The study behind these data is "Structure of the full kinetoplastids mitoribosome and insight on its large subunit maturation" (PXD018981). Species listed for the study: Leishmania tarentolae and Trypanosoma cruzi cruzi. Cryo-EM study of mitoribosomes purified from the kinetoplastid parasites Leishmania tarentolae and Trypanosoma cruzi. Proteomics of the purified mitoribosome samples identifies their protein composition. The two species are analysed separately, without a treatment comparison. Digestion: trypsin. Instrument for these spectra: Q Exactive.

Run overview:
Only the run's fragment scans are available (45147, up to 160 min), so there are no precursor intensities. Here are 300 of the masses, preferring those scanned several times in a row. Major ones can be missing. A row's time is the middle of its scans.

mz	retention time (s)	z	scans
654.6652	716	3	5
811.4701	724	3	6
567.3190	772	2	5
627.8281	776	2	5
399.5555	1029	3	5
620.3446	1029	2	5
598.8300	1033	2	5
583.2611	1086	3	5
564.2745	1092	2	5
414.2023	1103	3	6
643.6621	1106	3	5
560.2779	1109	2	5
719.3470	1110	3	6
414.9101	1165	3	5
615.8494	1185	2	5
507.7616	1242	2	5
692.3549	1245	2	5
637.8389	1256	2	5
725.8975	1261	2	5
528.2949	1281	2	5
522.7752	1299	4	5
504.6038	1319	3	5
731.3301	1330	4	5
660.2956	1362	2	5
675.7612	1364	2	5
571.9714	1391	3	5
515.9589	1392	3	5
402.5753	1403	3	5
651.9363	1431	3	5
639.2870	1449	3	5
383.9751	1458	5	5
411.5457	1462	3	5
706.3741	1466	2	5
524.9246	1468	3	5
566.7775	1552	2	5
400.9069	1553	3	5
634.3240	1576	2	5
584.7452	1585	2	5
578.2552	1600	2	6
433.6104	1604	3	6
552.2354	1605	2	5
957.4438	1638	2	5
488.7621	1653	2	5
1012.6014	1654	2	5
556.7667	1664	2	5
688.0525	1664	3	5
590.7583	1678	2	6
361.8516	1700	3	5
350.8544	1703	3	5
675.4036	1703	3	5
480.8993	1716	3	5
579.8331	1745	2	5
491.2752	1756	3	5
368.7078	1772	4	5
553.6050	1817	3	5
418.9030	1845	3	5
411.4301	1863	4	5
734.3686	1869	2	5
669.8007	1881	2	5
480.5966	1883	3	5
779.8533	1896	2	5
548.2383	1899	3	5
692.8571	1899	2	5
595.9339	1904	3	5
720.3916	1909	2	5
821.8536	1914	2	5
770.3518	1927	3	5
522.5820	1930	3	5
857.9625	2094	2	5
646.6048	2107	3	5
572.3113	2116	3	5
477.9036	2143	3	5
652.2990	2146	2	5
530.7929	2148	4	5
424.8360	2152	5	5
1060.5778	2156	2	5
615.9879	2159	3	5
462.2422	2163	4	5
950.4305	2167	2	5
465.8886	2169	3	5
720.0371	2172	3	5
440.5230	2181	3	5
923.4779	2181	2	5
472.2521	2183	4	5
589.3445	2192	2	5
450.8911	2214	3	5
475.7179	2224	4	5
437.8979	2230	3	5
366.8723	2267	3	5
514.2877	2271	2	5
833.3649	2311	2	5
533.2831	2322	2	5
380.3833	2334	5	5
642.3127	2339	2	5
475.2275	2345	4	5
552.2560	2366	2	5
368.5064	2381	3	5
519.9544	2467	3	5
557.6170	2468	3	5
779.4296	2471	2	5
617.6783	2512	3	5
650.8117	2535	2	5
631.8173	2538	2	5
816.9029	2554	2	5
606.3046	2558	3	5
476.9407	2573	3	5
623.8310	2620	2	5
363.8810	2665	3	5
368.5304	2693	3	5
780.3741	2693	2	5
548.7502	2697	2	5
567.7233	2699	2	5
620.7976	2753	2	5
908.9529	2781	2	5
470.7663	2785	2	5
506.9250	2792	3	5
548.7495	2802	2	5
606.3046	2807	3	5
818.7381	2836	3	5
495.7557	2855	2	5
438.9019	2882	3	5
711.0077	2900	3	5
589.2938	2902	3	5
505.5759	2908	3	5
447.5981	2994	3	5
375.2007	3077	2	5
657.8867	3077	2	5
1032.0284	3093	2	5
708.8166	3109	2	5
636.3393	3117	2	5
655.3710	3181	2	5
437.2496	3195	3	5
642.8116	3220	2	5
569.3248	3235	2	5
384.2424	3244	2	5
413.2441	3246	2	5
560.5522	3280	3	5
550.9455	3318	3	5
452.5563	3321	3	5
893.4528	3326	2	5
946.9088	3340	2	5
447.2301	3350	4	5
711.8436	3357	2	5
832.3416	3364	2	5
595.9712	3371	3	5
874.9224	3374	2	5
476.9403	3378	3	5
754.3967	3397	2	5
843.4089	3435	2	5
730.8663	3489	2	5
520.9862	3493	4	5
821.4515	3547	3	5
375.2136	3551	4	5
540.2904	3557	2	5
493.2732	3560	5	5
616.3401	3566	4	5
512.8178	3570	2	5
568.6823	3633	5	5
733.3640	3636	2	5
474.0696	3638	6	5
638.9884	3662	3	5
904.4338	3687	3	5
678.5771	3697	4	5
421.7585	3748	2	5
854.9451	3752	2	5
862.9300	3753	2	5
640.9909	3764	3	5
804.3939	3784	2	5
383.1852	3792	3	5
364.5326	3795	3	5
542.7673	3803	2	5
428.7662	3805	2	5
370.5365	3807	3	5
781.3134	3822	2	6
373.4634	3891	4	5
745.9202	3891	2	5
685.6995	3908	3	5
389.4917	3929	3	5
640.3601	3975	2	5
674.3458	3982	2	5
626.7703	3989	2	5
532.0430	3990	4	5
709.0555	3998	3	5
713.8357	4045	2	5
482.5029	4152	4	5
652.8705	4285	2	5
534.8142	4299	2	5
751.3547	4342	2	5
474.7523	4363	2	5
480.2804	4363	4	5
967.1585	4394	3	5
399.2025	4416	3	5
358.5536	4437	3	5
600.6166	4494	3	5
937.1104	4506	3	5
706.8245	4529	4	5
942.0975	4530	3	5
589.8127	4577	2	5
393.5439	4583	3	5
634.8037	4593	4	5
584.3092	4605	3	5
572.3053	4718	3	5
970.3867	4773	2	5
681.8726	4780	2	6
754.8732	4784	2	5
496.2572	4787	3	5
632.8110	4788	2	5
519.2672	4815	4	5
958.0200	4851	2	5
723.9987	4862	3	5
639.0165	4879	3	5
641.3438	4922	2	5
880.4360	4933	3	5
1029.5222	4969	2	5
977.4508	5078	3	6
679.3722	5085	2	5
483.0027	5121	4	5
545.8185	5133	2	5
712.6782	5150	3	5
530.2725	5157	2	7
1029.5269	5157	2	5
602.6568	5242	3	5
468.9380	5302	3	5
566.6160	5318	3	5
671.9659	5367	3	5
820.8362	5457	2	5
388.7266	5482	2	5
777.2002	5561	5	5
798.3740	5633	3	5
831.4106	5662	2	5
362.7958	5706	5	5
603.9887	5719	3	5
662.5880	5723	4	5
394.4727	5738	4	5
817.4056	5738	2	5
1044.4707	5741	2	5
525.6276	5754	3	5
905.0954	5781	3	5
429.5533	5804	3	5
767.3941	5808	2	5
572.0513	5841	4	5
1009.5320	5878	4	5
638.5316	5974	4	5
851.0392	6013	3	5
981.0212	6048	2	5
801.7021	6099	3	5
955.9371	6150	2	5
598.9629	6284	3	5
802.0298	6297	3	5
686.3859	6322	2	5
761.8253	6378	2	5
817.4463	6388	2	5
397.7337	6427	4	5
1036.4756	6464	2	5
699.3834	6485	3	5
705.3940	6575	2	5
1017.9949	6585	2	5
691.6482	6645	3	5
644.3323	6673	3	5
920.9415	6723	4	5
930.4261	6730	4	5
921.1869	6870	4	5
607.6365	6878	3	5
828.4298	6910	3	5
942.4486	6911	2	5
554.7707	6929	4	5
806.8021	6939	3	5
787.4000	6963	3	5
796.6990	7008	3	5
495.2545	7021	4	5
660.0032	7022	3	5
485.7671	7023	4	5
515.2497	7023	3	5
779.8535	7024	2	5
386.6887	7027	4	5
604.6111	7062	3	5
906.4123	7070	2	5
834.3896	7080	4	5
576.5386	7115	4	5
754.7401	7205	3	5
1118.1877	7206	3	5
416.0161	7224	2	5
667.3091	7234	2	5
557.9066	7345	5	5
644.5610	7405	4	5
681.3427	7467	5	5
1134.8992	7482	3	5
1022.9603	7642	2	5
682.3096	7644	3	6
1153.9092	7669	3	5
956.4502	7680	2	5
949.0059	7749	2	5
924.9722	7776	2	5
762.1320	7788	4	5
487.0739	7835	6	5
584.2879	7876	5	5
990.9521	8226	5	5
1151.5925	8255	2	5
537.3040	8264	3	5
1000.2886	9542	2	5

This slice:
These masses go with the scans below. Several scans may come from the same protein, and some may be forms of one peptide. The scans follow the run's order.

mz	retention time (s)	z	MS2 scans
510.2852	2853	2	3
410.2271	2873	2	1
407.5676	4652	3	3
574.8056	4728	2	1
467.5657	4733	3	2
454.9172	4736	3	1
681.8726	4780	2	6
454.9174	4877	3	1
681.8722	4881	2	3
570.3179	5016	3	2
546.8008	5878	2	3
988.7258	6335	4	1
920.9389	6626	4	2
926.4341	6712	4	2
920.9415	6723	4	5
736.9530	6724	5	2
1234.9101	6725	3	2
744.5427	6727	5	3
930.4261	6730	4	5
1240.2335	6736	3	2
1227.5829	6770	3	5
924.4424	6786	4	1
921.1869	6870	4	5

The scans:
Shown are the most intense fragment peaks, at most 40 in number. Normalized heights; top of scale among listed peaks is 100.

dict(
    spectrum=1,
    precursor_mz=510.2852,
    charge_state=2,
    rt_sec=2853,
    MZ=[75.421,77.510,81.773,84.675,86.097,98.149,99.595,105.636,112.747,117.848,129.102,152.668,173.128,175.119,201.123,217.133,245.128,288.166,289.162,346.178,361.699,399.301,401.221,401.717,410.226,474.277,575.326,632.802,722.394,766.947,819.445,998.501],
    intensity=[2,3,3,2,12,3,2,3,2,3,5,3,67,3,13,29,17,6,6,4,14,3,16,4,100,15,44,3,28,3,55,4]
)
Leading candidate: SLPFTGKGGR, 99%
From: Dihydrolipoamide acetyltransferase (ECC02_009508, A0A7J6XTZ5, Trypanosoma cruzi)
Peak labels:
86.097	imm(L/I)
173.128	a2
175.119	y1
201.123	b2
217.133	int PF-CO
245.128	int PF
288.166	y6^2
289.162	y3
361.699	y7^2
401.221	y8-H2O^2
401.717	y8-NH3^2
410.226	y8^2
474.277	y5
575.326	y6
722.394	y7
819.445	y8

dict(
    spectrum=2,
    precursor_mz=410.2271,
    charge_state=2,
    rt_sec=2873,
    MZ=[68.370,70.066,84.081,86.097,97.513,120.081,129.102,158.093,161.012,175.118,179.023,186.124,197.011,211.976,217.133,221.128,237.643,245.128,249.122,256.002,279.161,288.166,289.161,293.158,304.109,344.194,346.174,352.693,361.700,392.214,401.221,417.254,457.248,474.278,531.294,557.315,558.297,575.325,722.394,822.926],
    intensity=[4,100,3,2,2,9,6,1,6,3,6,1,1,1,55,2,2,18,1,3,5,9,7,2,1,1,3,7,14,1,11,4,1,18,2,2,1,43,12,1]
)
Relative to scan 1, the neutral mass is about 200.12 Da lighter. The peaks in common include scan 1's y1, y3, y5, y6, y6^2, y7 and y7^2.
Leading candidate: PFTGKGGR, 99%
From: Dihydrolipoamide acetyltransferase (ECC02_009508, A0A7J6XTZ5, Trypanosoma cruzi)
Peak labels:
70.066	imm(P)
84.081	imm(K-NH3)
120.081	imm(F)
158.093	y1-NH3
175.118	y1
186.124	int GK
217.133	a2
221.128	int FT-CO
237.643	y5^2
245.128	b2
249.122	int FT
279.161	y6-H2O^2
288.166	y6^2
289.161	y3
344.194	int TGKG
346.174	b3
352.693	y7-H2O^2
361.700	y7^2
401.221	p-H2O^2
417.254	y4
457.248	y5-NH3
474.278	y5
531.294	b5
557.315	y6-H2O
558.297	y6-NH3
575.325	y6
722.394	y7

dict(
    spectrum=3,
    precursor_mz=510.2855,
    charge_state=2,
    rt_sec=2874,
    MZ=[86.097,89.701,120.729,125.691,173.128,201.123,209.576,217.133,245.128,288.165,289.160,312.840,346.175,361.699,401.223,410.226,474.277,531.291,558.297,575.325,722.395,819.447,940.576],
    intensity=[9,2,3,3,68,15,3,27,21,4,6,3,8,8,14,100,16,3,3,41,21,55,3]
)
Same precursor as scan 1 and at about the same time. Shared peaks include scan 1's y3, y5, y6, y6^2, y7, y7^2, y8 and y8^2.
Leading candidate: SLPFTGKGGR, 99%
From: Dihydrolipoamide acetyltransferase (ECC02_009508, A0A7J6XTZ5, Trypanosoma cruzi)
Peak labels:
86.097	imm(L/I)
173.128	a2
201.123	b2
217.133	int PF-CO
245.128	int PF
288.165	y6^2
289.160	y3
346.175	int PFT
361.699	y7^2
401.223	y8-H2O^2
410.226	y8^2
474.277	y5
531.291	int PFTGK
558.297	y6-NH3
575.325	y6
722.395	y7
819.447	y8

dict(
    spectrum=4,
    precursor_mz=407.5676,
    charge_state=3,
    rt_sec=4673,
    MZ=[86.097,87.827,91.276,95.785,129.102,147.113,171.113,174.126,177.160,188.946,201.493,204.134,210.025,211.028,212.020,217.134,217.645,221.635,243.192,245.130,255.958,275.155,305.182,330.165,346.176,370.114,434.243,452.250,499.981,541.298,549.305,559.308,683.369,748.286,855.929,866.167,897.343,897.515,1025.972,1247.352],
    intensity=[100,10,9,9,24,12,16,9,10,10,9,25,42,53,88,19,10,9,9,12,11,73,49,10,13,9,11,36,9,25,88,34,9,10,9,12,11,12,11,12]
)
Leading candidate: KTLESLPFTGK, 99%
From: Dihydrolipoamide acetyltransferase (ECC02_009508, A0A7J6XTZ5, Trypanosoma cruzi)
Peak labels:
86.097	imm(L/I)
129.102	y1-H2O
147.113	y1
204.134	y2
217.134	int PF-CO
245.130	int PF
275.155	y5^2
305.182	y3
330.165	int LES
346.176	int PFT
434.243	y4-H2O
452.250	y4
541.298	b5-H2O
549.305	y5
559.308	b5

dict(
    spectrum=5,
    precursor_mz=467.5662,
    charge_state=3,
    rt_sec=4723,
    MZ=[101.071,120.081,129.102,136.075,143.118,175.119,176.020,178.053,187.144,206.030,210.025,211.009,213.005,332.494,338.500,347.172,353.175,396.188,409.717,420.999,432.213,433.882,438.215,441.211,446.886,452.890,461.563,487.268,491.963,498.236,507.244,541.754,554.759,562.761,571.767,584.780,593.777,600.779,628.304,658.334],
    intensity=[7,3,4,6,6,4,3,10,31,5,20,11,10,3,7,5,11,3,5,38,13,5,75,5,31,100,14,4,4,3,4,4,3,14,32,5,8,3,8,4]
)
Leading candidate: none found

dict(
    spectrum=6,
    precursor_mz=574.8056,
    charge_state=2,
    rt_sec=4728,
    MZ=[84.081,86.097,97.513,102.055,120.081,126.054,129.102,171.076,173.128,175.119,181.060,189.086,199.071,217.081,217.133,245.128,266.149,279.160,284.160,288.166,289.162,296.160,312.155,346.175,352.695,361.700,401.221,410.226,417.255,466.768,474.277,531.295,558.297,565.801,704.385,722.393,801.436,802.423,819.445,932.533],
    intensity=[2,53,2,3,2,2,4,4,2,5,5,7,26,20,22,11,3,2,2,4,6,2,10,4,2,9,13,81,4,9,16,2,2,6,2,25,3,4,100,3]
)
Relative to scan 3, the neutral mass is about 129.04 Da heavier. The peaks in common include scan 3's y3, y5, y6^2, y7, y7^2, y8 and y8^2.
Leading candidate: ESLPFTGKGGR, 99%
From: Dihydrolipoamide acetyltransferase (ECC02_009508, A0A7J6XTZ5, Trypanosoma cruzi)
Peak labels:
84.081	imm(K-NH3)
86.097	imm(L/I)
102.055	a1
120.081	imm(F)
175.119	y1
189.086	a2
199.071	b2-H2O
217.081	b2
217.133	int PF-CO
245.128	int PF
279.160	y6-H2O^2
288.166	y6^2
289.162	y3
312.155	b3-H2O
346.175	int PFT
352.695	y7-H2O^2
361.700	y7^2
401.221	y8-H2O^2
410.226	y8^2
417.255	y4
466.768	y9^2
474.277	y5
531.295	int PFTGK
558.297	y6-NH3
565.801	p-H2O^2
704.385	y7-H2O
722.393	y7
801.436	y8-H2O
802.423	y8-NH3
819.445	y8
932.533	y9

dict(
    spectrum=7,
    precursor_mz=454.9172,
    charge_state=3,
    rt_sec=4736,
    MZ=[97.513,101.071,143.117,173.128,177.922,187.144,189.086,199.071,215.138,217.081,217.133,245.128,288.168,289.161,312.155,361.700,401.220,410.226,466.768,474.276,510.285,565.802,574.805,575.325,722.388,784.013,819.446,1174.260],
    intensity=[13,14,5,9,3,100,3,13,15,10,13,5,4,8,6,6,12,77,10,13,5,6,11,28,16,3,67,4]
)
Against scan 6, the neutral mass is about 214.13 Da heavier. The peaks in common include that scan's y3, y5, y6^2, y7, y7^2, y8, y8^2 and y9^2.
Leading candidate: TLESLPFTGKGGR, 99%
From: Dihydrolipoamide acetyltransferase (ECC02_009508, A0A7J6XTZ5, Trypanosoma cruzi)
Peak labels:
187.144	a2
189.086	int ES-CO
199.071	int ES-H2O
215.138	b2
217.081	int ES
217.133	int PF-CO
245.128	int PF
288.168	y6^2
289.161	y3
361.700	y7^2
401.220	y8-H2O^2
410.226	y8^2
466.768	y9^2
474.276	y5
510.285	y10^2
565.802	y11-H2O^2
574.805	y11^2
575.325	y6
722.388	y7
819.446	y8

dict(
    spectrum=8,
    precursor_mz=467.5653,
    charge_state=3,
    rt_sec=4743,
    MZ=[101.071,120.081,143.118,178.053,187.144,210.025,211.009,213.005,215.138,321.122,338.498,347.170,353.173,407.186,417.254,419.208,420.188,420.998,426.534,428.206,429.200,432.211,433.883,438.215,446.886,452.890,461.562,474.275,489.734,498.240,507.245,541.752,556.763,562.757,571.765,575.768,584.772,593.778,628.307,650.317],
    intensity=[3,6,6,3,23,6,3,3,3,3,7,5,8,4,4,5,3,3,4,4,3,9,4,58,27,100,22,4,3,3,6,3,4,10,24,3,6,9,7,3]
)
Leading candidate: TLESLPFTGKGGR with a calcium ion in place of two protons (+37.947 Da) (unlocalised), 30%; or something else, 70%
From: Dihydrolipoamide acetyltransferase (ECC02_009508, A0A7J6XTZ5, Trypanosoma cruzi), if the peptide is right
Peak labels:
120.081	imm(F)
187.144	a2
215.138	b2
417.254	y4
433.883	y12^3
461.562	p-H2O^3
474.275	y5
556.763	b10^2
584.772	y11-H2O^2
593.778	y11^2
650.317	y12^2

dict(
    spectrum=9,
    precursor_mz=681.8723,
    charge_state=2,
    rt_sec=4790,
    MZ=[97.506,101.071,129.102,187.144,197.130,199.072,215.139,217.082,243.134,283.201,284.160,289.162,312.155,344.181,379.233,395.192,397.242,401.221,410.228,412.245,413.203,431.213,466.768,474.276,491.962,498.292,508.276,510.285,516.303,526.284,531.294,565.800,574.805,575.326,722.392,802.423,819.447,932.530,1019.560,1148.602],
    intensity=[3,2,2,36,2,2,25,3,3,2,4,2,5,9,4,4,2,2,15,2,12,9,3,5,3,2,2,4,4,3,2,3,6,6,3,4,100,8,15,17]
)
The same neutral mass as scan 7, in a different charge state. The peaks in common include scan 7's y5, y6, y7, y8, y8^2, y9^2, y10^2 and y11^2.
Leading candidate: TLESLPFTGKGGR, 99%
From: Dihydrolipoamide acetyltransferase (ECC02_009508, A0A7J6XTZ5, Trypanosoma cruzi)
Peak labels:
187.144	a2
197.130	b2-H2O
199.072	int ES-H2O
215.139	b2
217.082	int ES
243.134	int LE
289.162	y3
344.181	b3
401.221	y8-H2O^2
410.228	y8^2
413.203	b4-H2O
431.213	b4
466.768	y9^2
474.276	y5
510.285	y10^2
526.284	b5-H2O
531.294	int PFTGK
565.800	y11-H2O^2
574.805	y11^2
575.326	y6
722.392	y7
802.423	y8-NH3
819.447	y8
932.530	y9
1019.560	y10
1148.602	y11

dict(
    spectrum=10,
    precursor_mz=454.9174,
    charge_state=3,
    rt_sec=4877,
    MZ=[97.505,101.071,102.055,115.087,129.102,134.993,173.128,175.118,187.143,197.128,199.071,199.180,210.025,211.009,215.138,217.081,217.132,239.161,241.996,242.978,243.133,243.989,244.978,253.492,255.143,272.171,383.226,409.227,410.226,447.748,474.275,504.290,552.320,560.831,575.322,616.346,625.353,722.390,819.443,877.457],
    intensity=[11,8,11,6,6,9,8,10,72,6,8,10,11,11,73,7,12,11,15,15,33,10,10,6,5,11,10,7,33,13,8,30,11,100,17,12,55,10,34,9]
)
Same neutral mass as scan 9, at another charge. The peaks in common include scan 9's b2, y5, y6, y7, y8 and y8^2.
Leading candidate: TLESLPFTGKGGR, 99%
From: Dihydrolipoamide acetyltransferase (ECC02_009508, A0A7J6XTZ5, Trypanosoma cruzi)
Peak labels:
102.055	imm(E)
175.118	y1
187.143	a2
197.128	b2-H2O
215.138	b2
410.226	y8^2
474.275	y5
575.322	y6
722.390	y7
819.443	y8

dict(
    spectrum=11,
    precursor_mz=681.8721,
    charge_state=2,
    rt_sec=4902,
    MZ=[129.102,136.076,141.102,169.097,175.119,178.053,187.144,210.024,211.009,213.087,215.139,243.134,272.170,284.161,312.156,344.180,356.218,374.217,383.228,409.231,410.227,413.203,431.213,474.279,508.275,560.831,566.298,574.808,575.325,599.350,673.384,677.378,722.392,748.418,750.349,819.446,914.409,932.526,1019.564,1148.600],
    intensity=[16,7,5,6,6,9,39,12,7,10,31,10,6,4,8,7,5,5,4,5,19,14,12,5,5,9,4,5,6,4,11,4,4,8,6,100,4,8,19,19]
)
Same neutral mass as scan 7, in a different charge state, but 3 min later. Recurring here: scan 7's b2, y5, y6, y7, y8, y8^2 and y11^2.
Leading candidate: TLESLPFTGKGGR, 99%
From: Dihydrolipoamide acetyltransferase (ECC02_009508, A0A7J6XTZ5, Trypanosoma cruzi)
Peak labels:
175.119	y1
187.144	a2
215.139	b2
243.134	int LE
344.180	b3
410.227	y8^2
413.203	b4-H2O
431.213	b4
474.279	y5
566.298	b11^2
574.808	y11^2
575.325	y6
722.392	y7
819.446	y8
932.526	y9
1019.564	y10
1148.600	y11

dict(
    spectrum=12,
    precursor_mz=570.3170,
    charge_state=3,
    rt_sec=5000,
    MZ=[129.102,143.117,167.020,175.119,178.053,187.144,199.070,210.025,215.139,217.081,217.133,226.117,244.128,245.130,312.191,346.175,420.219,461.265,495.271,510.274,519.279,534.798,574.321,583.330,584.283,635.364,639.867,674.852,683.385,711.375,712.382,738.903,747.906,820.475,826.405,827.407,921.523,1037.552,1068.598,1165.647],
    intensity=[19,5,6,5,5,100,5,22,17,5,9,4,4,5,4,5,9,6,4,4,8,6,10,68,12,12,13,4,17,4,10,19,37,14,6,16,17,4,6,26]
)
Against scan 10, this peptide measures about 346.20 Da heavier. The peaks in common include that scan's b2. Shifted by that mass, divided by the ion's charge: that scan's y5 to 820.475 (y8 here), y6 to 921.523 (y9 here), y7 to 1068.598 (y10 here), y8 to 1165.647 (y11 here), y8^2 to 583.330 (y11^2 here).
Leading candidate: TLESLPFTGKGGRFAK, 99%
From: Dihydrolipoamide acetyltransferase (ECC02_009508, A0A7J6XTZ5, Trypanosoma cruzi)
Peak labels:
129.102	y1-H2O
187.144	a2
199.070	int ES-H2O
215.139	b2
217.081	int ES
217.133	int PF-CO
245.130	int PF
346.175	int PFT
461.265	y9^2
534.798	y10^2
574.321	y11-H2O^2
583.330	y11^2
635.364	y6
639.867	y12^2
683.385	y13^2
738.903	y14-H2O^2
747.906	y14^2
820.475	y8
921.523	y9
1068.598	y10
1165.647	y11

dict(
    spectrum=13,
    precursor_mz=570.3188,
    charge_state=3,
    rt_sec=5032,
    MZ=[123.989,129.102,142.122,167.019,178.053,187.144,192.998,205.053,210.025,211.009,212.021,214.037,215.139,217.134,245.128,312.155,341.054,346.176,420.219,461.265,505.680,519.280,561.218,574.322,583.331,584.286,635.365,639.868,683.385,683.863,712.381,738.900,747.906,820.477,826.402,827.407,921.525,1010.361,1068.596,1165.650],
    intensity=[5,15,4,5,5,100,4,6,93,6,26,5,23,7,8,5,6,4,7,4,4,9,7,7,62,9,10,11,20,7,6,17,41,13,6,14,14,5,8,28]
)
Same precursor as scan 12. The peaks in common include scan 12's y9, y9^2, y10, y11, y11^2, y12^2, y13^2 and y14^2.
Leading candidate: TLESLPFTGKGGRFAK, 99%
From: Dihydrolipoamide acetyltransferase (ECC02_009508, A0A7J6XTZ5, Trypanosoma cruzi)
Peak labels:
129.102	y1-H2O
187.144	a2
215.139	b2
217.134	int PF-CO
245.128	int PF
346.176	int PFT
461.265	y9^2
574.322	y11-H2O^2
583.331	y11^2
635.365	y6
639.868	y12^2
683.385	y13^2
738.900	y14-H2O^2
747.906	y14^2
820.477	y8
921.525	y9
1068.596	y10
1165.650	y11

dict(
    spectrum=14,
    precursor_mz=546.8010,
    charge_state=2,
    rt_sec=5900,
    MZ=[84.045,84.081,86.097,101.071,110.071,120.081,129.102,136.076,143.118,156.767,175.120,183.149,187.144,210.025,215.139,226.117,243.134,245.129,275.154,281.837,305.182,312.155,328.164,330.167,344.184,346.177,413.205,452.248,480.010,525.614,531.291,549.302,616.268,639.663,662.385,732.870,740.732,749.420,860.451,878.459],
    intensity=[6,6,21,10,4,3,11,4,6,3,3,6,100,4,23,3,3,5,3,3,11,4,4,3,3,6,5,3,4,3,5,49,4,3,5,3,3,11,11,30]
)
Relative to scan 4, this peptide measures about 128.09 Da lighter. Recurring here: scan 4's y3, y4, y5 and y5^2.
Leading candidate: TLESLPFTGK, 99%
From: Dihydrolipoamide acetyltransferase (ECC02_009508, A0A7J6XTZ5, Trypanosoma cruzi)
Peak labels:
84.045	imm(E-H2O)
84.081	imm(K-NH3)
86.097	imm(L/I)
120.081	imm(F)
129.102	y1-H2O
187.144	a2
215.139	b2
243.134	int LE
245.129	int PF
275.154	y5^2
305.182	y3
312.155	int LES-H2O
328.164	int PFT-H2O
330.167	int LES
344.184	b3
346.177	int PFT
413.205	b4-H2O
452.248	y4
531.291	y5-H2O
549.302	y5
662.385	y6
749.420	y7
860.451	y8-H2O
878.459	y8

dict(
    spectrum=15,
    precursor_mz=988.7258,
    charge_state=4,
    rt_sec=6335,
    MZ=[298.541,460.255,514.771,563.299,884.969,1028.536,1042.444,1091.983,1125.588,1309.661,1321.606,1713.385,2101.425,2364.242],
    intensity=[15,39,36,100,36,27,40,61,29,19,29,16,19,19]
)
Leading candidate: GGRFAKC[+57.0215]DFVGQPGFNDDDVPPPPAPSPPPSAASAAASAK as its M+1 isotope, 60%; or something else, 40%
From: Dihydrolipoamide acetyltransferase (ECC02_009508, A0A7J6XTZ5, Trypanosoma cruzi), if the peptide is right
Peak labels:
460.255	int PPPPA
514.771	y12^2
563.299	y13^2
884.969	y20^2
1028.536	y12
1042.444	b19^2
1091.983	b20^2
1125.588	y13
1309.661	y15
1321.606	b25^2

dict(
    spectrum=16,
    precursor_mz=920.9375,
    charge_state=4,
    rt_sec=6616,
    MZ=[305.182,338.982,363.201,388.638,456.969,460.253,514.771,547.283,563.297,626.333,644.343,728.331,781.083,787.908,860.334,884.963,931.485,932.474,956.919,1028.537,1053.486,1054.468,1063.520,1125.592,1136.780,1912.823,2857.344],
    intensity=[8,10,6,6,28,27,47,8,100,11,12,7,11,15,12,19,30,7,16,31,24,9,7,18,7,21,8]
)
Leading candidate: FAKC[+57.0215]DFVGQPGFNDDDVPPPPAPSPPPSAASAAASAK, 60%; or something else, 40%
From: Dihydrolipoamide acetyltransferase (ECC02_009508, A0A7J6XTZ5, Trypanosoma cruzi), if the peptide is right
Peak labels:
305.182	y3
363.201	int PPPA
460.253	int PPPPA
514.771	y12^2
547.283	int PPPAPS
563.297	y13^2
787.908	y18^2
884.963	y20^2
931.485	y11
956.919	b17^2
1028.537	y12
1053.486	b9
1125.592	y13
1912.823	b17

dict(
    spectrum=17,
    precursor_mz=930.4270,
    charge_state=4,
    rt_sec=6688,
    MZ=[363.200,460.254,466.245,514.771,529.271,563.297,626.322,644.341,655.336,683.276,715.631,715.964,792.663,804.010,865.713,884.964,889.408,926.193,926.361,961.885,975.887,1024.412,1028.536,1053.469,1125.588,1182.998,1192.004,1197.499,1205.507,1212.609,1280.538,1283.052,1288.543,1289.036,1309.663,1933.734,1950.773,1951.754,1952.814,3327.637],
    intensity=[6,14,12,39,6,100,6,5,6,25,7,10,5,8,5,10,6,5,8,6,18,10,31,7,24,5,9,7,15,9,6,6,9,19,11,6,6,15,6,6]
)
Leading candidate: FAKC[+57.0215]DFVGQPGFNDDDVPPPPAPSPPPSAASAAASAK and a potassium ion in place of a proton (+37.956 Da), position not fixed by the fragments, 40%; or something else, 60%
From: Dihydrolipoamide acetyltransferase (ECC02_009508, A0A7J6XTZ5, Trypanosoma cruzi), if the peptide is right
Peak labels:
363.200	int PPPA
460.254	int PPPPA
466.245	y11^2
514.771	y12^2
563.297	y13^2
655.336	y15^2
884.964	y20^2
926.361	b16^2
975.887	b17^2
1024.412	b18^2
1028.536	y12
1053.469	b9
1125.588	y13
1205.507	b22^2
1212.609	y14
1288.543	b24-H2O^2
1289.036	b24-NH3^2
1309.663	y15
1933.734	b17-NH3
1950.773	b17

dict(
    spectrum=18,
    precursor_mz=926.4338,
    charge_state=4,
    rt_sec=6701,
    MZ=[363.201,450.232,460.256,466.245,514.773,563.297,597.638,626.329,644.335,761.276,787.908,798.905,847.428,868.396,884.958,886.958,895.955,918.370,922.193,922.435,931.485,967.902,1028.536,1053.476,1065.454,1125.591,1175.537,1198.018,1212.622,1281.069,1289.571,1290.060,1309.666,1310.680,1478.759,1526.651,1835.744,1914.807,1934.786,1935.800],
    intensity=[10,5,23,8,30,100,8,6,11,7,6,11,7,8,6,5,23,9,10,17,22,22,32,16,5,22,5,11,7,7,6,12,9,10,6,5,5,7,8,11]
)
Leading candidate: FAKC[+57.0215]DFVGQPGFNDDDVPPPPAPSPPPSAASAAASAK + a sodium ion in place of a proton (+21.982 Da) (site open), 40%; or something else, 60%
From: Dihydrolipoamide acetyltransferase (ECC02_009508, A0A7J6XTZ5, Trypanosoma cruzi), if the peptide is right
Peak labels:
363.201	int PPPA
450.232	int PPAPS
460.256	int PPPPA
466.245	y11^2
514.773	y12^2
563.297	y13^2
787.908	y18^2
868.396	b7
884.958	y20^2
918.370	b16^2
931.485	y11
967.902	b17^2
1028.536	y12
1053.476	b9
1125.591	y13
1212.622	y14
1281.069	b24-NH3^2
1289.571	b24^2
1309.666	y15
1310.680	y15 M+1
1835.744	b16
1934.786	b17
1935.800	b17 M+1

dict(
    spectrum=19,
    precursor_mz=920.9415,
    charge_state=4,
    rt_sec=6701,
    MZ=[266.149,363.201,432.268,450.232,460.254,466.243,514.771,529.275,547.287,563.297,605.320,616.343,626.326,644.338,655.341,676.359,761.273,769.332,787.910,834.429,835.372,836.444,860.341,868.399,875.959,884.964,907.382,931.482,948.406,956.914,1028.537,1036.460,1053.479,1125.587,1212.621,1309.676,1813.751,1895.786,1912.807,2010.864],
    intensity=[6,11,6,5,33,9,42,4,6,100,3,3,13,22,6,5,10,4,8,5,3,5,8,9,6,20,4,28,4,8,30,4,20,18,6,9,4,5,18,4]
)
Leading candidate: FAKC[+57.0215]DFVGQPGFNDDDVPPPPAPSPPPSAASAAASAK, 90%
From: Dihydrolipoamide acetyltransferase (ECC02_009508, A0A7J6XTZ5, Trypanosoma cruzi)
Peak labels:
266.149	int PPA
363.201	int PPPA
450.232	int PPAPS
460.254	int PPPPA
466.243	y11^2
514.771	y12^2
547.287	int PPPAPS
563.297	y13^2
605.320	y7
655.341	y15^2
676.359	y8
769.332	b6
787.910	y18^2
834.429	y10
836.444	y19^2
868.399	b7
875.959	y20-H2O^2
884.964	y20^2
907.382	b16^2
931.482	y11
948.406	b17-NH3^2
956.914	b17^2
1028.537	y12
1036.460	b9-NH3
1053.479	b9
1125.587	y13
1212.621	y14
1309.676	y15
1813.751	b16
1895.786	b17-NH3
1912.807	b17

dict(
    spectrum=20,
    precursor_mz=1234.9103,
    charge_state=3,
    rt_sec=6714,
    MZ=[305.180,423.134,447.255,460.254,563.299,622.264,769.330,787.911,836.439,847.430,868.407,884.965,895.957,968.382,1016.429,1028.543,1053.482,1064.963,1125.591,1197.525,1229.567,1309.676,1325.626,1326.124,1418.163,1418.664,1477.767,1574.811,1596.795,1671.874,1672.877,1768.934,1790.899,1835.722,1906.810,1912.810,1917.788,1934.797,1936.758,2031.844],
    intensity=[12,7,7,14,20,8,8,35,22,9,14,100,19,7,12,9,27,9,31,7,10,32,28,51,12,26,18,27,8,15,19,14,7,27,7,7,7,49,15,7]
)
Leading candidate: FAKC[+57.0215]DFVGQPGFNDDDVPPPPAPSPPPSAASAAASAK with a sodium ion in place of a proton (+21.982 Da) (unlocalised), 40%; or something else, 60%
From: Dihydrolipoamide acetyltransferase (ECC02_009508, A0A7J6XTZ5, Trypanosoma cruzi), if the peptide is right
Peak labels:
305.180	y3
423.134	int C[+57.0215]DF
447.255	y5
460.254	int PPPPA
563.299	y13^2
622.264	b5
769.330	b6
787.911	y18^2
836.439	y19^2
868.407	b7
884.965	y20^2
1016.429	b18^2
1028.543	y12
1053.482	b9
1064.963	b19^2
1125.591	y13
1197.525	b22^2
1309.676	y15
1325.626	y28^2
1326.124	y28^2 M+1
1418.163	y30^2
1418.664	y30^2 M+1
1477.767	y17
1574.811	y18
1671.874	y19
1672.877	y19 M+1
1768.934	y20
1835.722	b16
1906.810	a17
1917.788	b17-NH3
1934.797	b17
2031.844	b18

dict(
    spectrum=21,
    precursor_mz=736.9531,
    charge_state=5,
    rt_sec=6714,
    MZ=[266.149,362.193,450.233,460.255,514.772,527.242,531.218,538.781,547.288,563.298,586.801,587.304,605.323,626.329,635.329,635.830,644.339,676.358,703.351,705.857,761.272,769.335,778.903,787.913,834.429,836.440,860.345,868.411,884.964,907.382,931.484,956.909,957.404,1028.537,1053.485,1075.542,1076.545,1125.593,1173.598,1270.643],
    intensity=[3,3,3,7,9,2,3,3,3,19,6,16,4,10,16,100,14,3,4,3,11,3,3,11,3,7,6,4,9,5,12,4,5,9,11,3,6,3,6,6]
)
The same neutral mass as scan 19, in a different charge state and at about the same time. The peaks in common include that scan's y11, y12, y12^2, y13, y13^2, y18^2, y19^2 and y20^2.
Leading candidate: FAKC[+57.0215]DFVGQPGFNDDDVPPPPAPSPPPSAASAAASAK, 90%
From: Dihydrolipoamide acetyltransferase (ECC02_009508, A0A7J6XTZ5, Trypanosoma cruzi)
Peak labels:
266.149	int PPA
450.233	int PPAPS
460.255	int PPPPA
514.772	y12^2
527.242	b9^2
531.218	int PGFND
547.288	int PPPAPS
563.298	y13^2
587.304	y7-H2O
605.323	y7
676.358	y8
769.335	b6
778.903	y18-H2O^2
787.913	y18^2
834.429	y10
836.440	y19^2
868.411	b7
884.964	y20^2
907.382	b16^2
931.484	y11
956.909	b17^2
957.404	b17^2 M+1
1028.537	y12
1053.485	b9
1125.593	y13

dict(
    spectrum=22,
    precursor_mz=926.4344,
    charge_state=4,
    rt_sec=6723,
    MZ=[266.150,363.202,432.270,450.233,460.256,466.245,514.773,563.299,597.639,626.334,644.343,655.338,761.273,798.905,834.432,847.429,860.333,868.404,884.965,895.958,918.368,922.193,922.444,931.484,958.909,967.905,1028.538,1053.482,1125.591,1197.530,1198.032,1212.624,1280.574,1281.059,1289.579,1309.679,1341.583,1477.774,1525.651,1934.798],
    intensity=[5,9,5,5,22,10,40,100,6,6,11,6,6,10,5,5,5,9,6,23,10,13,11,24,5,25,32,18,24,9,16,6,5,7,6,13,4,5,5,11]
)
Leading candidate: FAKC[+57.0215]DFVGQPGFNDDDVPPPPAPSPPPSAASAAASAK with a sodium ion in place of a proton (+21.982 Da) (unlocalised), 40%; or something else, 60%
From: Dihydrolipoamide acetyltransferase (ECC02_009508, A0A7J6XTZ5, Trypanosoma cruzi), if the peptide is right
Peak labels:
266.150	int PPA
363.202	int PPPA
450.233	int PPAPS
460.256	int PPPPA
466.245	y11^2
514.773	y12^2
563.299	y13^2
655.338	y15^2
834.432	y10
868.404	b7
884.965	y20^2
918.368	b16^2
931.484	y11
967.905	b17^2
1028.538	y12
1053.482	b9
1125.591	y13
1197.530	b22^2
1198.032	b22^2 M+1
1212.624	y14
1280.574	b24-H2O^2
1281.059	b24-NH3^2
1289.579	b24^2
1309.679	y15
1477.774	y17
1934.798	b17

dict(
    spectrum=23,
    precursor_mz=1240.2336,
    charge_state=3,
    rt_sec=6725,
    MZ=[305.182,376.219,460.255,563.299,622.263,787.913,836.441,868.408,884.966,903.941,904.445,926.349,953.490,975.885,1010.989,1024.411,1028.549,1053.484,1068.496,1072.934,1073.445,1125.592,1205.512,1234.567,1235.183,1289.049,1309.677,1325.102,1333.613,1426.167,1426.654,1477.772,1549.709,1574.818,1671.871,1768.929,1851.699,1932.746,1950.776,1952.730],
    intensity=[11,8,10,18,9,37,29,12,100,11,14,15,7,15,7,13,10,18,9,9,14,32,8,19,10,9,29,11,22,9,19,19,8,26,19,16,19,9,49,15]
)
Leading candidate: FAKC[+57.0215]DFVGQPGFNDDDVPPPPAPSPPPSAASAAASAK, carrying a potassium ion in place of a proton (+37.956 Da) at an undetermined site, 40%; or something else, 60%
From: Dihydrolipoamide acetyltransferase (ECC02_009508, A0A7J6XTZ5, Trypanosoma cruzi), if the peptide is right
Peak labels:
305.182	y3
376.219	y4
460.255	int PPPPA
563.299	y13^2
622.263	b5
787.913	y18^2
836.441	y19^2
868.408	b7
884.966	y20^2
926.349	b16^2
975.885	b17^2
1024.411	b18^2
1028.549	y12
1053.484	b9
1068.496	y23^2
1072.934	b19^2
1073.445	b19^2 M+1
1125.592	y13
1205.512	b22^2
1234.567	p-NH3^3
1289.049	b24-NH3^2
1309.677	y15
1325.102	y28-NH3^2
1333.613	y28^2
1426.167	y30^2
1477.772	y17
1574.818	y18
1671.871	y19
1768.929	y20
1851.699	b16
1932.746	b17-H2O
1950.776	b17

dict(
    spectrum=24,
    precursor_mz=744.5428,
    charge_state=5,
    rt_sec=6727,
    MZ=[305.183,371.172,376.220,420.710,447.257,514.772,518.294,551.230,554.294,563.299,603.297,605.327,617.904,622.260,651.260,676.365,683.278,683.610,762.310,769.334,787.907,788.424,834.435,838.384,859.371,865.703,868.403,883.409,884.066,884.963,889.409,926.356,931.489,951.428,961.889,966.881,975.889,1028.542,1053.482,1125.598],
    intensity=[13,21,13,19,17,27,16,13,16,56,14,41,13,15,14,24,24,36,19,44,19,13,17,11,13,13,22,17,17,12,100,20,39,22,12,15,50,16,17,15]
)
Leading candidate: FAKC[+57.0215]DFVGQPGFNDDDVPPPPAPSPPPSAASAAASAK with a calcium ion in place of two protons (+37.947 Da) (unlocalised), 40%; or something else, 60%
From: Dihydrolipoamide acetyltransferase (ECC02_009508, A0A7J6XTZ5, Trypanosoma cruzi), if the peptide is right
Peak labels:
305.183	y3
376.220	y4
447.257	y5
514.772	y12^2
518.294	y6
551.230	int KC[+57.0215]DF
554.294	y13-H2O^2
563.299	y13^2
605.327	y7
622.260	b5
676.365	y8
769.334	b6
787.907	y18^2
834.435	y10
868.403	b7
884.963	y20^2
926.356	b16^2
931.489	y11
966.881	b17-H2O^2
975.889	b17^2
1028.542	y12
1053.482	b9
1125.598	y13

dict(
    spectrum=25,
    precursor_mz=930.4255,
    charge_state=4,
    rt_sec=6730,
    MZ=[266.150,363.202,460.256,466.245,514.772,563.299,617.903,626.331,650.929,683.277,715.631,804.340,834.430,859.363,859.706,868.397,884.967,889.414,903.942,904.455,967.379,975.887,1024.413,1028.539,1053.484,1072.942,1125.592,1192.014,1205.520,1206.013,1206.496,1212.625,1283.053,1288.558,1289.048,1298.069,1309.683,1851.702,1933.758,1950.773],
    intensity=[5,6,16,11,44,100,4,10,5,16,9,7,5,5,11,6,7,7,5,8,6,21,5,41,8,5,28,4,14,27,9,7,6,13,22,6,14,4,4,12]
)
Leading candidate: FAKC[+57.0215]DFVGQPGFNDDDVPPPPAPSPPPSAASAAASAK plus a calcium ion in place of two protons (+37.947 Da), site not determined, 40%; or something else, 60%
From: Dihydrolipoamide acetyltransferase (ECC02_009508, A0A7J6XTZ5, Trypanosoma cruzi), if the peptide is right
Peak labels:
266.150	int PPA
363.202	int PPPA
460.256	int PPPPA
466.245	y11^2
514.772	y12^2
563.299	y13^2
834.430	y10
868.397	b7
884.967	y20^2
967.379	b17-NH3^2
975.887	b17^2
1024.413	b18^2
1028.539	y12
1053.484	b9
1072.942	b19^2
1125.592	y13
1205.520	b22^2
1206.013	b22^2 M+1
1212.625	y14
1288.558	b24-H2O^2
1289.048	b24-NH3^2
1309.683	y15
1851.702	b16
1933.758	b17-NH3
1950.773	b17

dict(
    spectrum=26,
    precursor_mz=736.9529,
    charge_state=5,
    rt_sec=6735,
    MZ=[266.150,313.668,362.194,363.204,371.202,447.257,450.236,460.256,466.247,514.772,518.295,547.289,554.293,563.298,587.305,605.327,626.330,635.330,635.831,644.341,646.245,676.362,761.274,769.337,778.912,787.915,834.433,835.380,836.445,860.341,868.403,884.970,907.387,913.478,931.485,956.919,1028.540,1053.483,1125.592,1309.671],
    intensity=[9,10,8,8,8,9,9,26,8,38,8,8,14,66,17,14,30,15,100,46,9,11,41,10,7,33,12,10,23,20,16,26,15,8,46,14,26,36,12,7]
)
The same precursor as scan 21 and at about the same time. The peaks in common include scan 21's y11, y12, y12^2, y13, y13^2, y18^2, y19^2 and y20^2.
Leading candidate: FAKC[+57.0215]DFVGQPGFNDDDVPPPPAPSPPPSAASAAASAK, 90%
From: Dihydrolipoamide acetyltransferase (ECC02_009508, A0A7J6XTZ5, Trypanosoma cruzi)
Peak labels:
266.150	int PPA
363.204	int PPPA
447.257	y5
450.236	int PPAPS
460.256	int PPPPA
466.247	y11^2
514.772	y12^2
518.295	y6
547.289	int PPPAPS
554.293	y13-H2O^2
563.298	y13^2
605.327	y7
646.245	int PGFNDD
676.362	y8
769.337	b6
778.912	y18-H2O^2
787.915	y18^2
834.433	y10
836.445	y19^2
868.403	b7
884.970	y20^2
907.387	b16^2
913.478	y11-H2O
931.485	y11
956.919	b17^2
1028.540	y12
1053.483	b9
1125.592	y13
1309.671	y15

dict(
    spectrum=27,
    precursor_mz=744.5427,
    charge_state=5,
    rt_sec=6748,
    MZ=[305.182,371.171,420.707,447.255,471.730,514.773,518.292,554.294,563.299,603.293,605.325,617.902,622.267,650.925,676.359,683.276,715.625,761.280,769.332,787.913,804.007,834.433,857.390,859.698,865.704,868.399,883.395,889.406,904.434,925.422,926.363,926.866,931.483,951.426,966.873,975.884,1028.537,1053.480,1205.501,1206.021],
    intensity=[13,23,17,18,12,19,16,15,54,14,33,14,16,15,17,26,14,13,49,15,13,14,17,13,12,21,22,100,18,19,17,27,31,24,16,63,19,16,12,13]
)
Against scan 19, the neutral mass is about 37.94 Da heavier. Recurring here: scan 19's y7, y8, y10, y11, y12, y12^2, y13^2 and y18^2. Shifted by that mass, divided by the ion's charge: scan 19's b17^2 to 975.884.
Leading candidate: FAKC[+57.0215]DFVGQPGFNDDDVPPPPAPSPPPSAASAAASAK with a calcium ion in place of two protons (+37.947 Da) (unlocalised), 90%
From: Dihydrolipoamide acetyltransferase (ECC02_009508, A0A7J6XTZ5, Trypanosoma cruzi)
Peak labels:
305.182	y3
447.255	y5
514.773	y12^2
518.292	y6
554.294	y13-H2O^2
563.299	y13^2
605.325	y7
622.267	b5
676.359	y8
769.332	b6
787.913	y18^2
834.433	y10
868.399	b7
925.422	b8
931.483	y11
966.873	b17-H2O^2
975.884	b17^2
1028.537	y12
1053.480	b9
1205.501	b22^2

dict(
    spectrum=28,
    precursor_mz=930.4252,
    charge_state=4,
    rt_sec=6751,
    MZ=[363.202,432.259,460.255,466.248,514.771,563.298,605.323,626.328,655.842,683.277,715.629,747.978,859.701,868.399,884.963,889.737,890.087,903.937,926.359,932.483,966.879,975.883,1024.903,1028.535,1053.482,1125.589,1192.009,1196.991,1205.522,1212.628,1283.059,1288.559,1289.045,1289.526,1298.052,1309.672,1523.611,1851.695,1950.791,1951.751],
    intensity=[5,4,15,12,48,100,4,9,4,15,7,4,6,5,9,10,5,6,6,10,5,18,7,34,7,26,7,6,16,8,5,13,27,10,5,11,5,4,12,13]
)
Leading candidate: FAKC[+57.0215]DFVGQPGFNDDDVPPPPAPSPPPSAASAAASAK and a calcium ion in place of two protons (+37.947 Da), position not fixed by the fragments, 40%; or something else, 60%
From: Dihydrolipoamide acetyltransferase (ECC02_009508, A0A7J6XTZ5, Trypanosoma cruzi), if the peptide is right
Peak labels:
363.202	int PPPA
460.255	int PPPPA
466.248	y11^2
514.771	y12^2
563.298	y13^2
605.323	y7
868.399	b7
884.963	y20^2
926.359	b16^2
966.879	b17-H2O^2
975.883	b17^2
1028.535	y12
1053.482	b9
1125.589	y13
1196.991	b22-NH3^2
1212.628	y14
1289.045	b24-NH3^2
1309.672	y15
1851.695	b16

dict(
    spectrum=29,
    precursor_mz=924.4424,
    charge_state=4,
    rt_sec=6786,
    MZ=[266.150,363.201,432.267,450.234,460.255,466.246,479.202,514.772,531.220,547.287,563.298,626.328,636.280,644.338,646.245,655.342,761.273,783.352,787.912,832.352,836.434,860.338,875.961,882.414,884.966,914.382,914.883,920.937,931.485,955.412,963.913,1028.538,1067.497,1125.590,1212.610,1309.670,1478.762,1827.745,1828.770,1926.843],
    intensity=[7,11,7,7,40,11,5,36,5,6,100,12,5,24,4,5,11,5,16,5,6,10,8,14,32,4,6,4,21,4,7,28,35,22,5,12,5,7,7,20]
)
Leading candidate: FAK[+14.0157]C[+57.0215]DFVGQPGFNDDDVPPPPAPSPPPSAASAAASAK, 35%; or FAKC[+57.0215]D[+14.0157]FVGQPGFNDDDVPPPPAPSPPPSAASAAASAK, 5%; or something else, 60%
From: Dihydrolipoamide acetyltransferase (ECC02_009508, A0A7J6XTZ5, Trypanosoma cruzi), if the peptide is right
Peak labels for the first candidate:
266.150	int PPA
363.201	int PPPA
450.234	int PPAPS
460.255	int PPPPA
466.246	y11^2
514.772	y12^2
531.220	int PGFND
547.287	int PPPAPS
563.298	y13^2
636.280	b5
646.245	int PGFNDD
655.342	y15^2
783.352	b6
787.912	y18^2
836.434	y19^2
875.961	y20-H2O^2
882.414	b7
884.966	y20^2
914.382	b16^2
914.883	b16^2 M+1
931.485	y11
955.412	b17-NH3^2
963.913	b17^2
1028.538	y12
1067.497	b9
1125.590	y13
1212.610	y14
1309.670	y15
1827.745	b16
1926.843	b17

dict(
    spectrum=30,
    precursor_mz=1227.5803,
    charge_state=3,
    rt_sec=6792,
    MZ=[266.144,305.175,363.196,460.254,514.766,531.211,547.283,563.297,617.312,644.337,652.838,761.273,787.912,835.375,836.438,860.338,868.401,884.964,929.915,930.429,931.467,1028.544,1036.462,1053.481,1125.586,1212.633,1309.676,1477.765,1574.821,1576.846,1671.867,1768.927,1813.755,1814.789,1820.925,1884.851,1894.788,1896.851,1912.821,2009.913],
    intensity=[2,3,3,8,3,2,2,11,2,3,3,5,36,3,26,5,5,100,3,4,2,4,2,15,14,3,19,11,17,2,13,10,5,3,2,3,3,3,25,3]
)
Same neutral mass as scan 26, in a different charge state. Recurring here: scan 26's y12, y12^2, y13, y13^2, y15, y18^2, y19^2 and y20^2.
Leading candidate: FAKC[+57.0215]DFVGQPGFNDDDVPPPPAPSPPPSAASAAASAK, 90%
From: Dihydrolipoamide acetyltransferase (ECC02_009508, A0A7J6XTZ5, Trypanosoma cruzi)
Peak labels:
460.254	int PPPPA
514.766	y12^2
563.297	y13^2
787.912	y18^2
836.438	y19^2
868.401	b7
884.964	y20^2
1028.544	y12
1036.462	b9-NH3
1053.481	b9
1125.586	y13
1212.633	y14
1309.676	y15
1477.765	y17
1574.821	y18
1671.867	y19
1768.927	y20
1813.755	b16
1894.788	b17-H2O
1912.821	b17

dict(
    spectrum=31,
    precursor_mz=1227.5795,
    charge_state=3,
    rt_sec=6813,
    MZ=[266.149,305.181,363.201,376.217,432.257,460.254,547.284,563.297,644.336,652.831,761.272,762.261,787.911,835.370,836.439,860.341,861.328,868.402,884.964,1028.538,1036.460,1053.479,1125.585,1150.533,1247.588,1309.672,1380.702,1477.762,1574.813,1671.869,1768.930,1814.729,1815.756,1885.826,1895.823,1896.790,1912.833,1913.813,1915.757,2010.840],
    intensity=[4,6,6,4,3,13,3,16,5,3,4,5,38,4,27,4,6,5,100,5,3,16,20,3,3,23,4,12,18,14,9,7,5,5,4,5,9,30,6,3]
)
Same precursor as scan 30 and at about the same time. Recurring here: that scan's y15, y17, y18, y18^2, y19, y19^2, y20 and y20^2.
Leading candidate: FAKC[+57.0215]DFVGQPGFNDDDVPPPPAPSPPPSAASAAASAK, 90%
From: Dihydrolipoamide acetyltransferase (ECC02_009508, A0A7J6XTZ5, Trypanosoma cruzi)
Peak labels:
266.149	int PPA
305.181	y3
363.201	int PPPA
376.217	y4
460.254	int PPPPA
547.284	int PPPAPS
563.297	y13^2
787.911	y18^2
836.439	y19^2
868.402	b7
884.964	y20^2
1028.538	y12
1036.460	b9-NH3
1053.479	b9
1125.585	y13
1150.533	b10
1309.672	y15
1380.702	y16
1477.762	y17
1574.813	y18
1671.869	y19
1768.930	y20

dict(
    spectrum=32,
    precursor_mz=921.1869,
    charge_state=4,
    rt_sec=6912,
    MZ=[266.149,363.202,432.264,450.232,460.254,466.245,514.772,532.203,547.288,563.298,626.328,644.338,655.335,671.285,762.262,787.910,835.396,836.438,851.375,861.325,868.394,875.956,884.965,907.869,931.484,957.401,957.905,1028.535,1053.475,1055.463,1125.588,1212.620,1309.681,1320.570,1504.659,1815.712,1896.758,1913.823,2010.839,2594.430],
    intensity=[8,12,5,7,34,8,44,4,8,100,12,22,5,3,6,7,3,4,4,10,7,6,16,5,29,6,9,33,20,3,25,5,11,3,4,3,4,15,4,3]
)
Against scan 19, the neutral mass is about 0.98 Da heavier. Recurring here: that scan's y13, y13^2, y14, y15, y15^2, y18^2, y19^2 and y20^2. Shifted by that mass, divided by the ion's charge: scan 19's b16^2 to 907.869, b17^2 to 957.401.
Leading candidate: FAKC[+57.0215]DFVGQPGFN[+0.9840]DDDVPPPPAPSPPPSAASAAASAK, 80%; or something else, 20%
From: Dihydrolipoamide acetyltransferase (ECC02_009508, A0A7J6XTZ5, Trypanosoma cruzi), if the peptide is right
Peak labels:
266.149	int PPA
363.202	int PPPA
450.232	int PPAPS
460.254	int PPPPA
466.245	y11^2
514.772	y12^2
532.203	int PGFN[+0.9840]D
547.288	int PPPAPS
563.298	y13^2
655.335	y15^2
787.910	y18^2
836.438	y19^2
851.375	b7-NH3
868.394	b7
875.956	y20-H2O^2
884.965	y20^2
907.869	b16^2
931.484	y11
957.401	b17^2
957.905	b17^2 M+1
1028.535	y12
1053.475	b9
1125.588	y13
1212.620	y14
1309.681	y15
1896.758	b17-NH3
2010.839	b18

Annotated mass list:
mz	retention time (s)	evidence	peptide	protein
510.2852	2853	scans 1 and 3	SLPFTGKGGR	Dihydrolipoamide acetyltransferase (A0A7J6XTZ5)
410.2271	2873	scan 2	PFTGKGGR	Dihydrolipoamide acetyltransferase (A0A7J6XTZ5)
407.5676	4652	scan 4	KTLESLPFTGK	Dihydrolipoamide acetyltransferase (A0A7J6XTZ5)
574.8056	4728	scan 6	ESLPFTGKGGR	Dihydrolipoamide acetyltransferase (A0A7J6XTZ5)
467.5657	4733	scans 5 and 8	TLESLPFTGKGGR plus a calcium ion in place of two protons (+37.947 Da), site not determined (only a guess)	Dihydrolipoamide acetyltransferase (A0A7J6XTZ5), if the peptide is right
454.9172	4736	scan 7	TLESLPFTGKGGR	Dihydrolipoamide acetyltransferase (A0A7J6XTZ5)
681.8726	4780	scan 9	TLESLPFTGKGGR	Dihydrolipoamide acetyltransferase (A0A7J6XTZ5)
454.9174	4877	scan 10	TLESLPFTGKGGR	Dihydrolipoamide acetyltransferase (A0A7J6XTZ5)
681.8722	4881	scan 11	TLESLPFTGKGGR	Dihydrolipoamide acetyltransferase (A0A7J6XTZ5)
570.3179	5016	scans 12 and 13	TLESLPFTGKGGRFAK	Dihydrolipoamide acetyltransferase (A0A7J6XTZ5)
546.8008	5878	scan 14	TLESLPFTGK	Dihydrolipoamide acetyltransferase (A0A7J6XTZ5)
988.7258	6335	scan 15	GGRFAKC[+57.0215]DFVGQPGFNDDDVPPPPAPSPPPSAASAAASAK as its M+1 isotope (uncertain)	Dihydrolipoamide acetyltransferase (A0A7J6XTZ5), if the peptide is right
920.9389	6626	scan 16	FAKC[+57.0215]DFVGQPGFNDDDVPPPPAPSPPPSAASAAASAK (uncertain)	Dihydrolipoamide acetyltransferase (A0A7J6XTZ5), if the peptide is right
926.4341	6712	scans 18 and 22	FAKC[+57.0215]DFVGQPGFNDDDVPPPPAPSPPPSAASAAASAK with a sodium ion in place of a proton (+21.982 Da); the site is not settled (only a guess)	Dihydrolipoamide acetyltransferase (A0A7J6XTZ5), if the peptide is right
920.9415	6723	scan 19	FAKC[+57.0215]DFVGQPGFNDDDVPPPPAPSPPPSAASAAASAK	Dihydrolipoamide acetyltransferase (A0A7J6XTZ5)
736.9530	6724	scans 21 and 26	FAKC[+57.0215]DFVGQPGFNDDDVPPPPAPSPPPSAASAAASAK	Dihydrolipoamide acetyltransferase (A0A7J6XTZ5)
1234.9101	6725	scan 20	FAKC[+57.0215]DFVGQPGFNDDDVPPPPAPSPPPSAASAAASAK with a sodium ion in place of a proton (+21.982 Da); the site is not settled (only a guess)	Dihydrolipoamide acetyltransferase (A0A7J6XTZ5), if the peptide is right
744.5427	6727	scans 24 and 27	FAKC[+57.0215]DFVGQPGFNDDDVPPPPAPSPPPSAASAAASAK plus a calcium ion in place of two protons (+37.947 Da), site not determined	Dihydrolipoamide acetyltransferase (A0A7J6XTZ5)
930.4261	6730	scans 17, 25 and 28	FAKC[+57.0215]DFVGQPGFNDDDVPPPPAPSPPPSAASAAASAK + a calcium ion in place of two protons (+37.947 Da) (site open) (only a guess)	Dihydrolipoamide acetyltransferase (A0A7J6XTZ5), if the peptide is right
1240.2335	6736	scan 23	FAKC[+57.0215]DFVGQPGFNDDDVPPPPAPSPPPSAASAAASAK with a potassium ion in place of a proton (+37.956 Da) (unlocalised) (only a guess)	Dihydrolipoamide acetyltransferase (A0A7J6XTZ5), if the peptide is right
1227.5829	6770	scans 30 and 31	FAKC[+57.0215]DFVGQPGFNDDDVPPPPAPSPPPSAASAAASAK	Dihydrolipoamide acetyltransferase (A0A7J6XTZ5)
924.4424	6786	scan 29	FAK[+14.0157]C[+57.0215]DFVGQPGFNDDDVPPPPAPSPPPSAASAAASAK (only a guess)	Dihydrolipoamide acetyltransferase (A0A7J6XTZ5), if the peptide is right
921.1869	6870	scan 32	FAKC[+57.0215]DFVGQPGFN[+0.9840]DDDVPPPPAPSPPPSAASAAASAK (uncertain)	Dihydrolipoamide acetyltransferase (A0A7J6XTZ5), if the peptide is right

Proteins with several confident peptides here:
- Scans 1, 2, 3, 4, 6, 7, 9, 10, 11, 12, 13, 14, 19, 21, 26, 27, 30 and 31: 8 peptides of Dihydrolipoamide acetyltransferase (ECC02_009508, A0A7J6XTZ5, Trypanosoma cruzi). These scans cover residues 160-210 of its 269 residues. Scans 8, 15, 16, 17, 18, 20, 22, 23, 24, 25, 28, 29 and 32 may belong here too.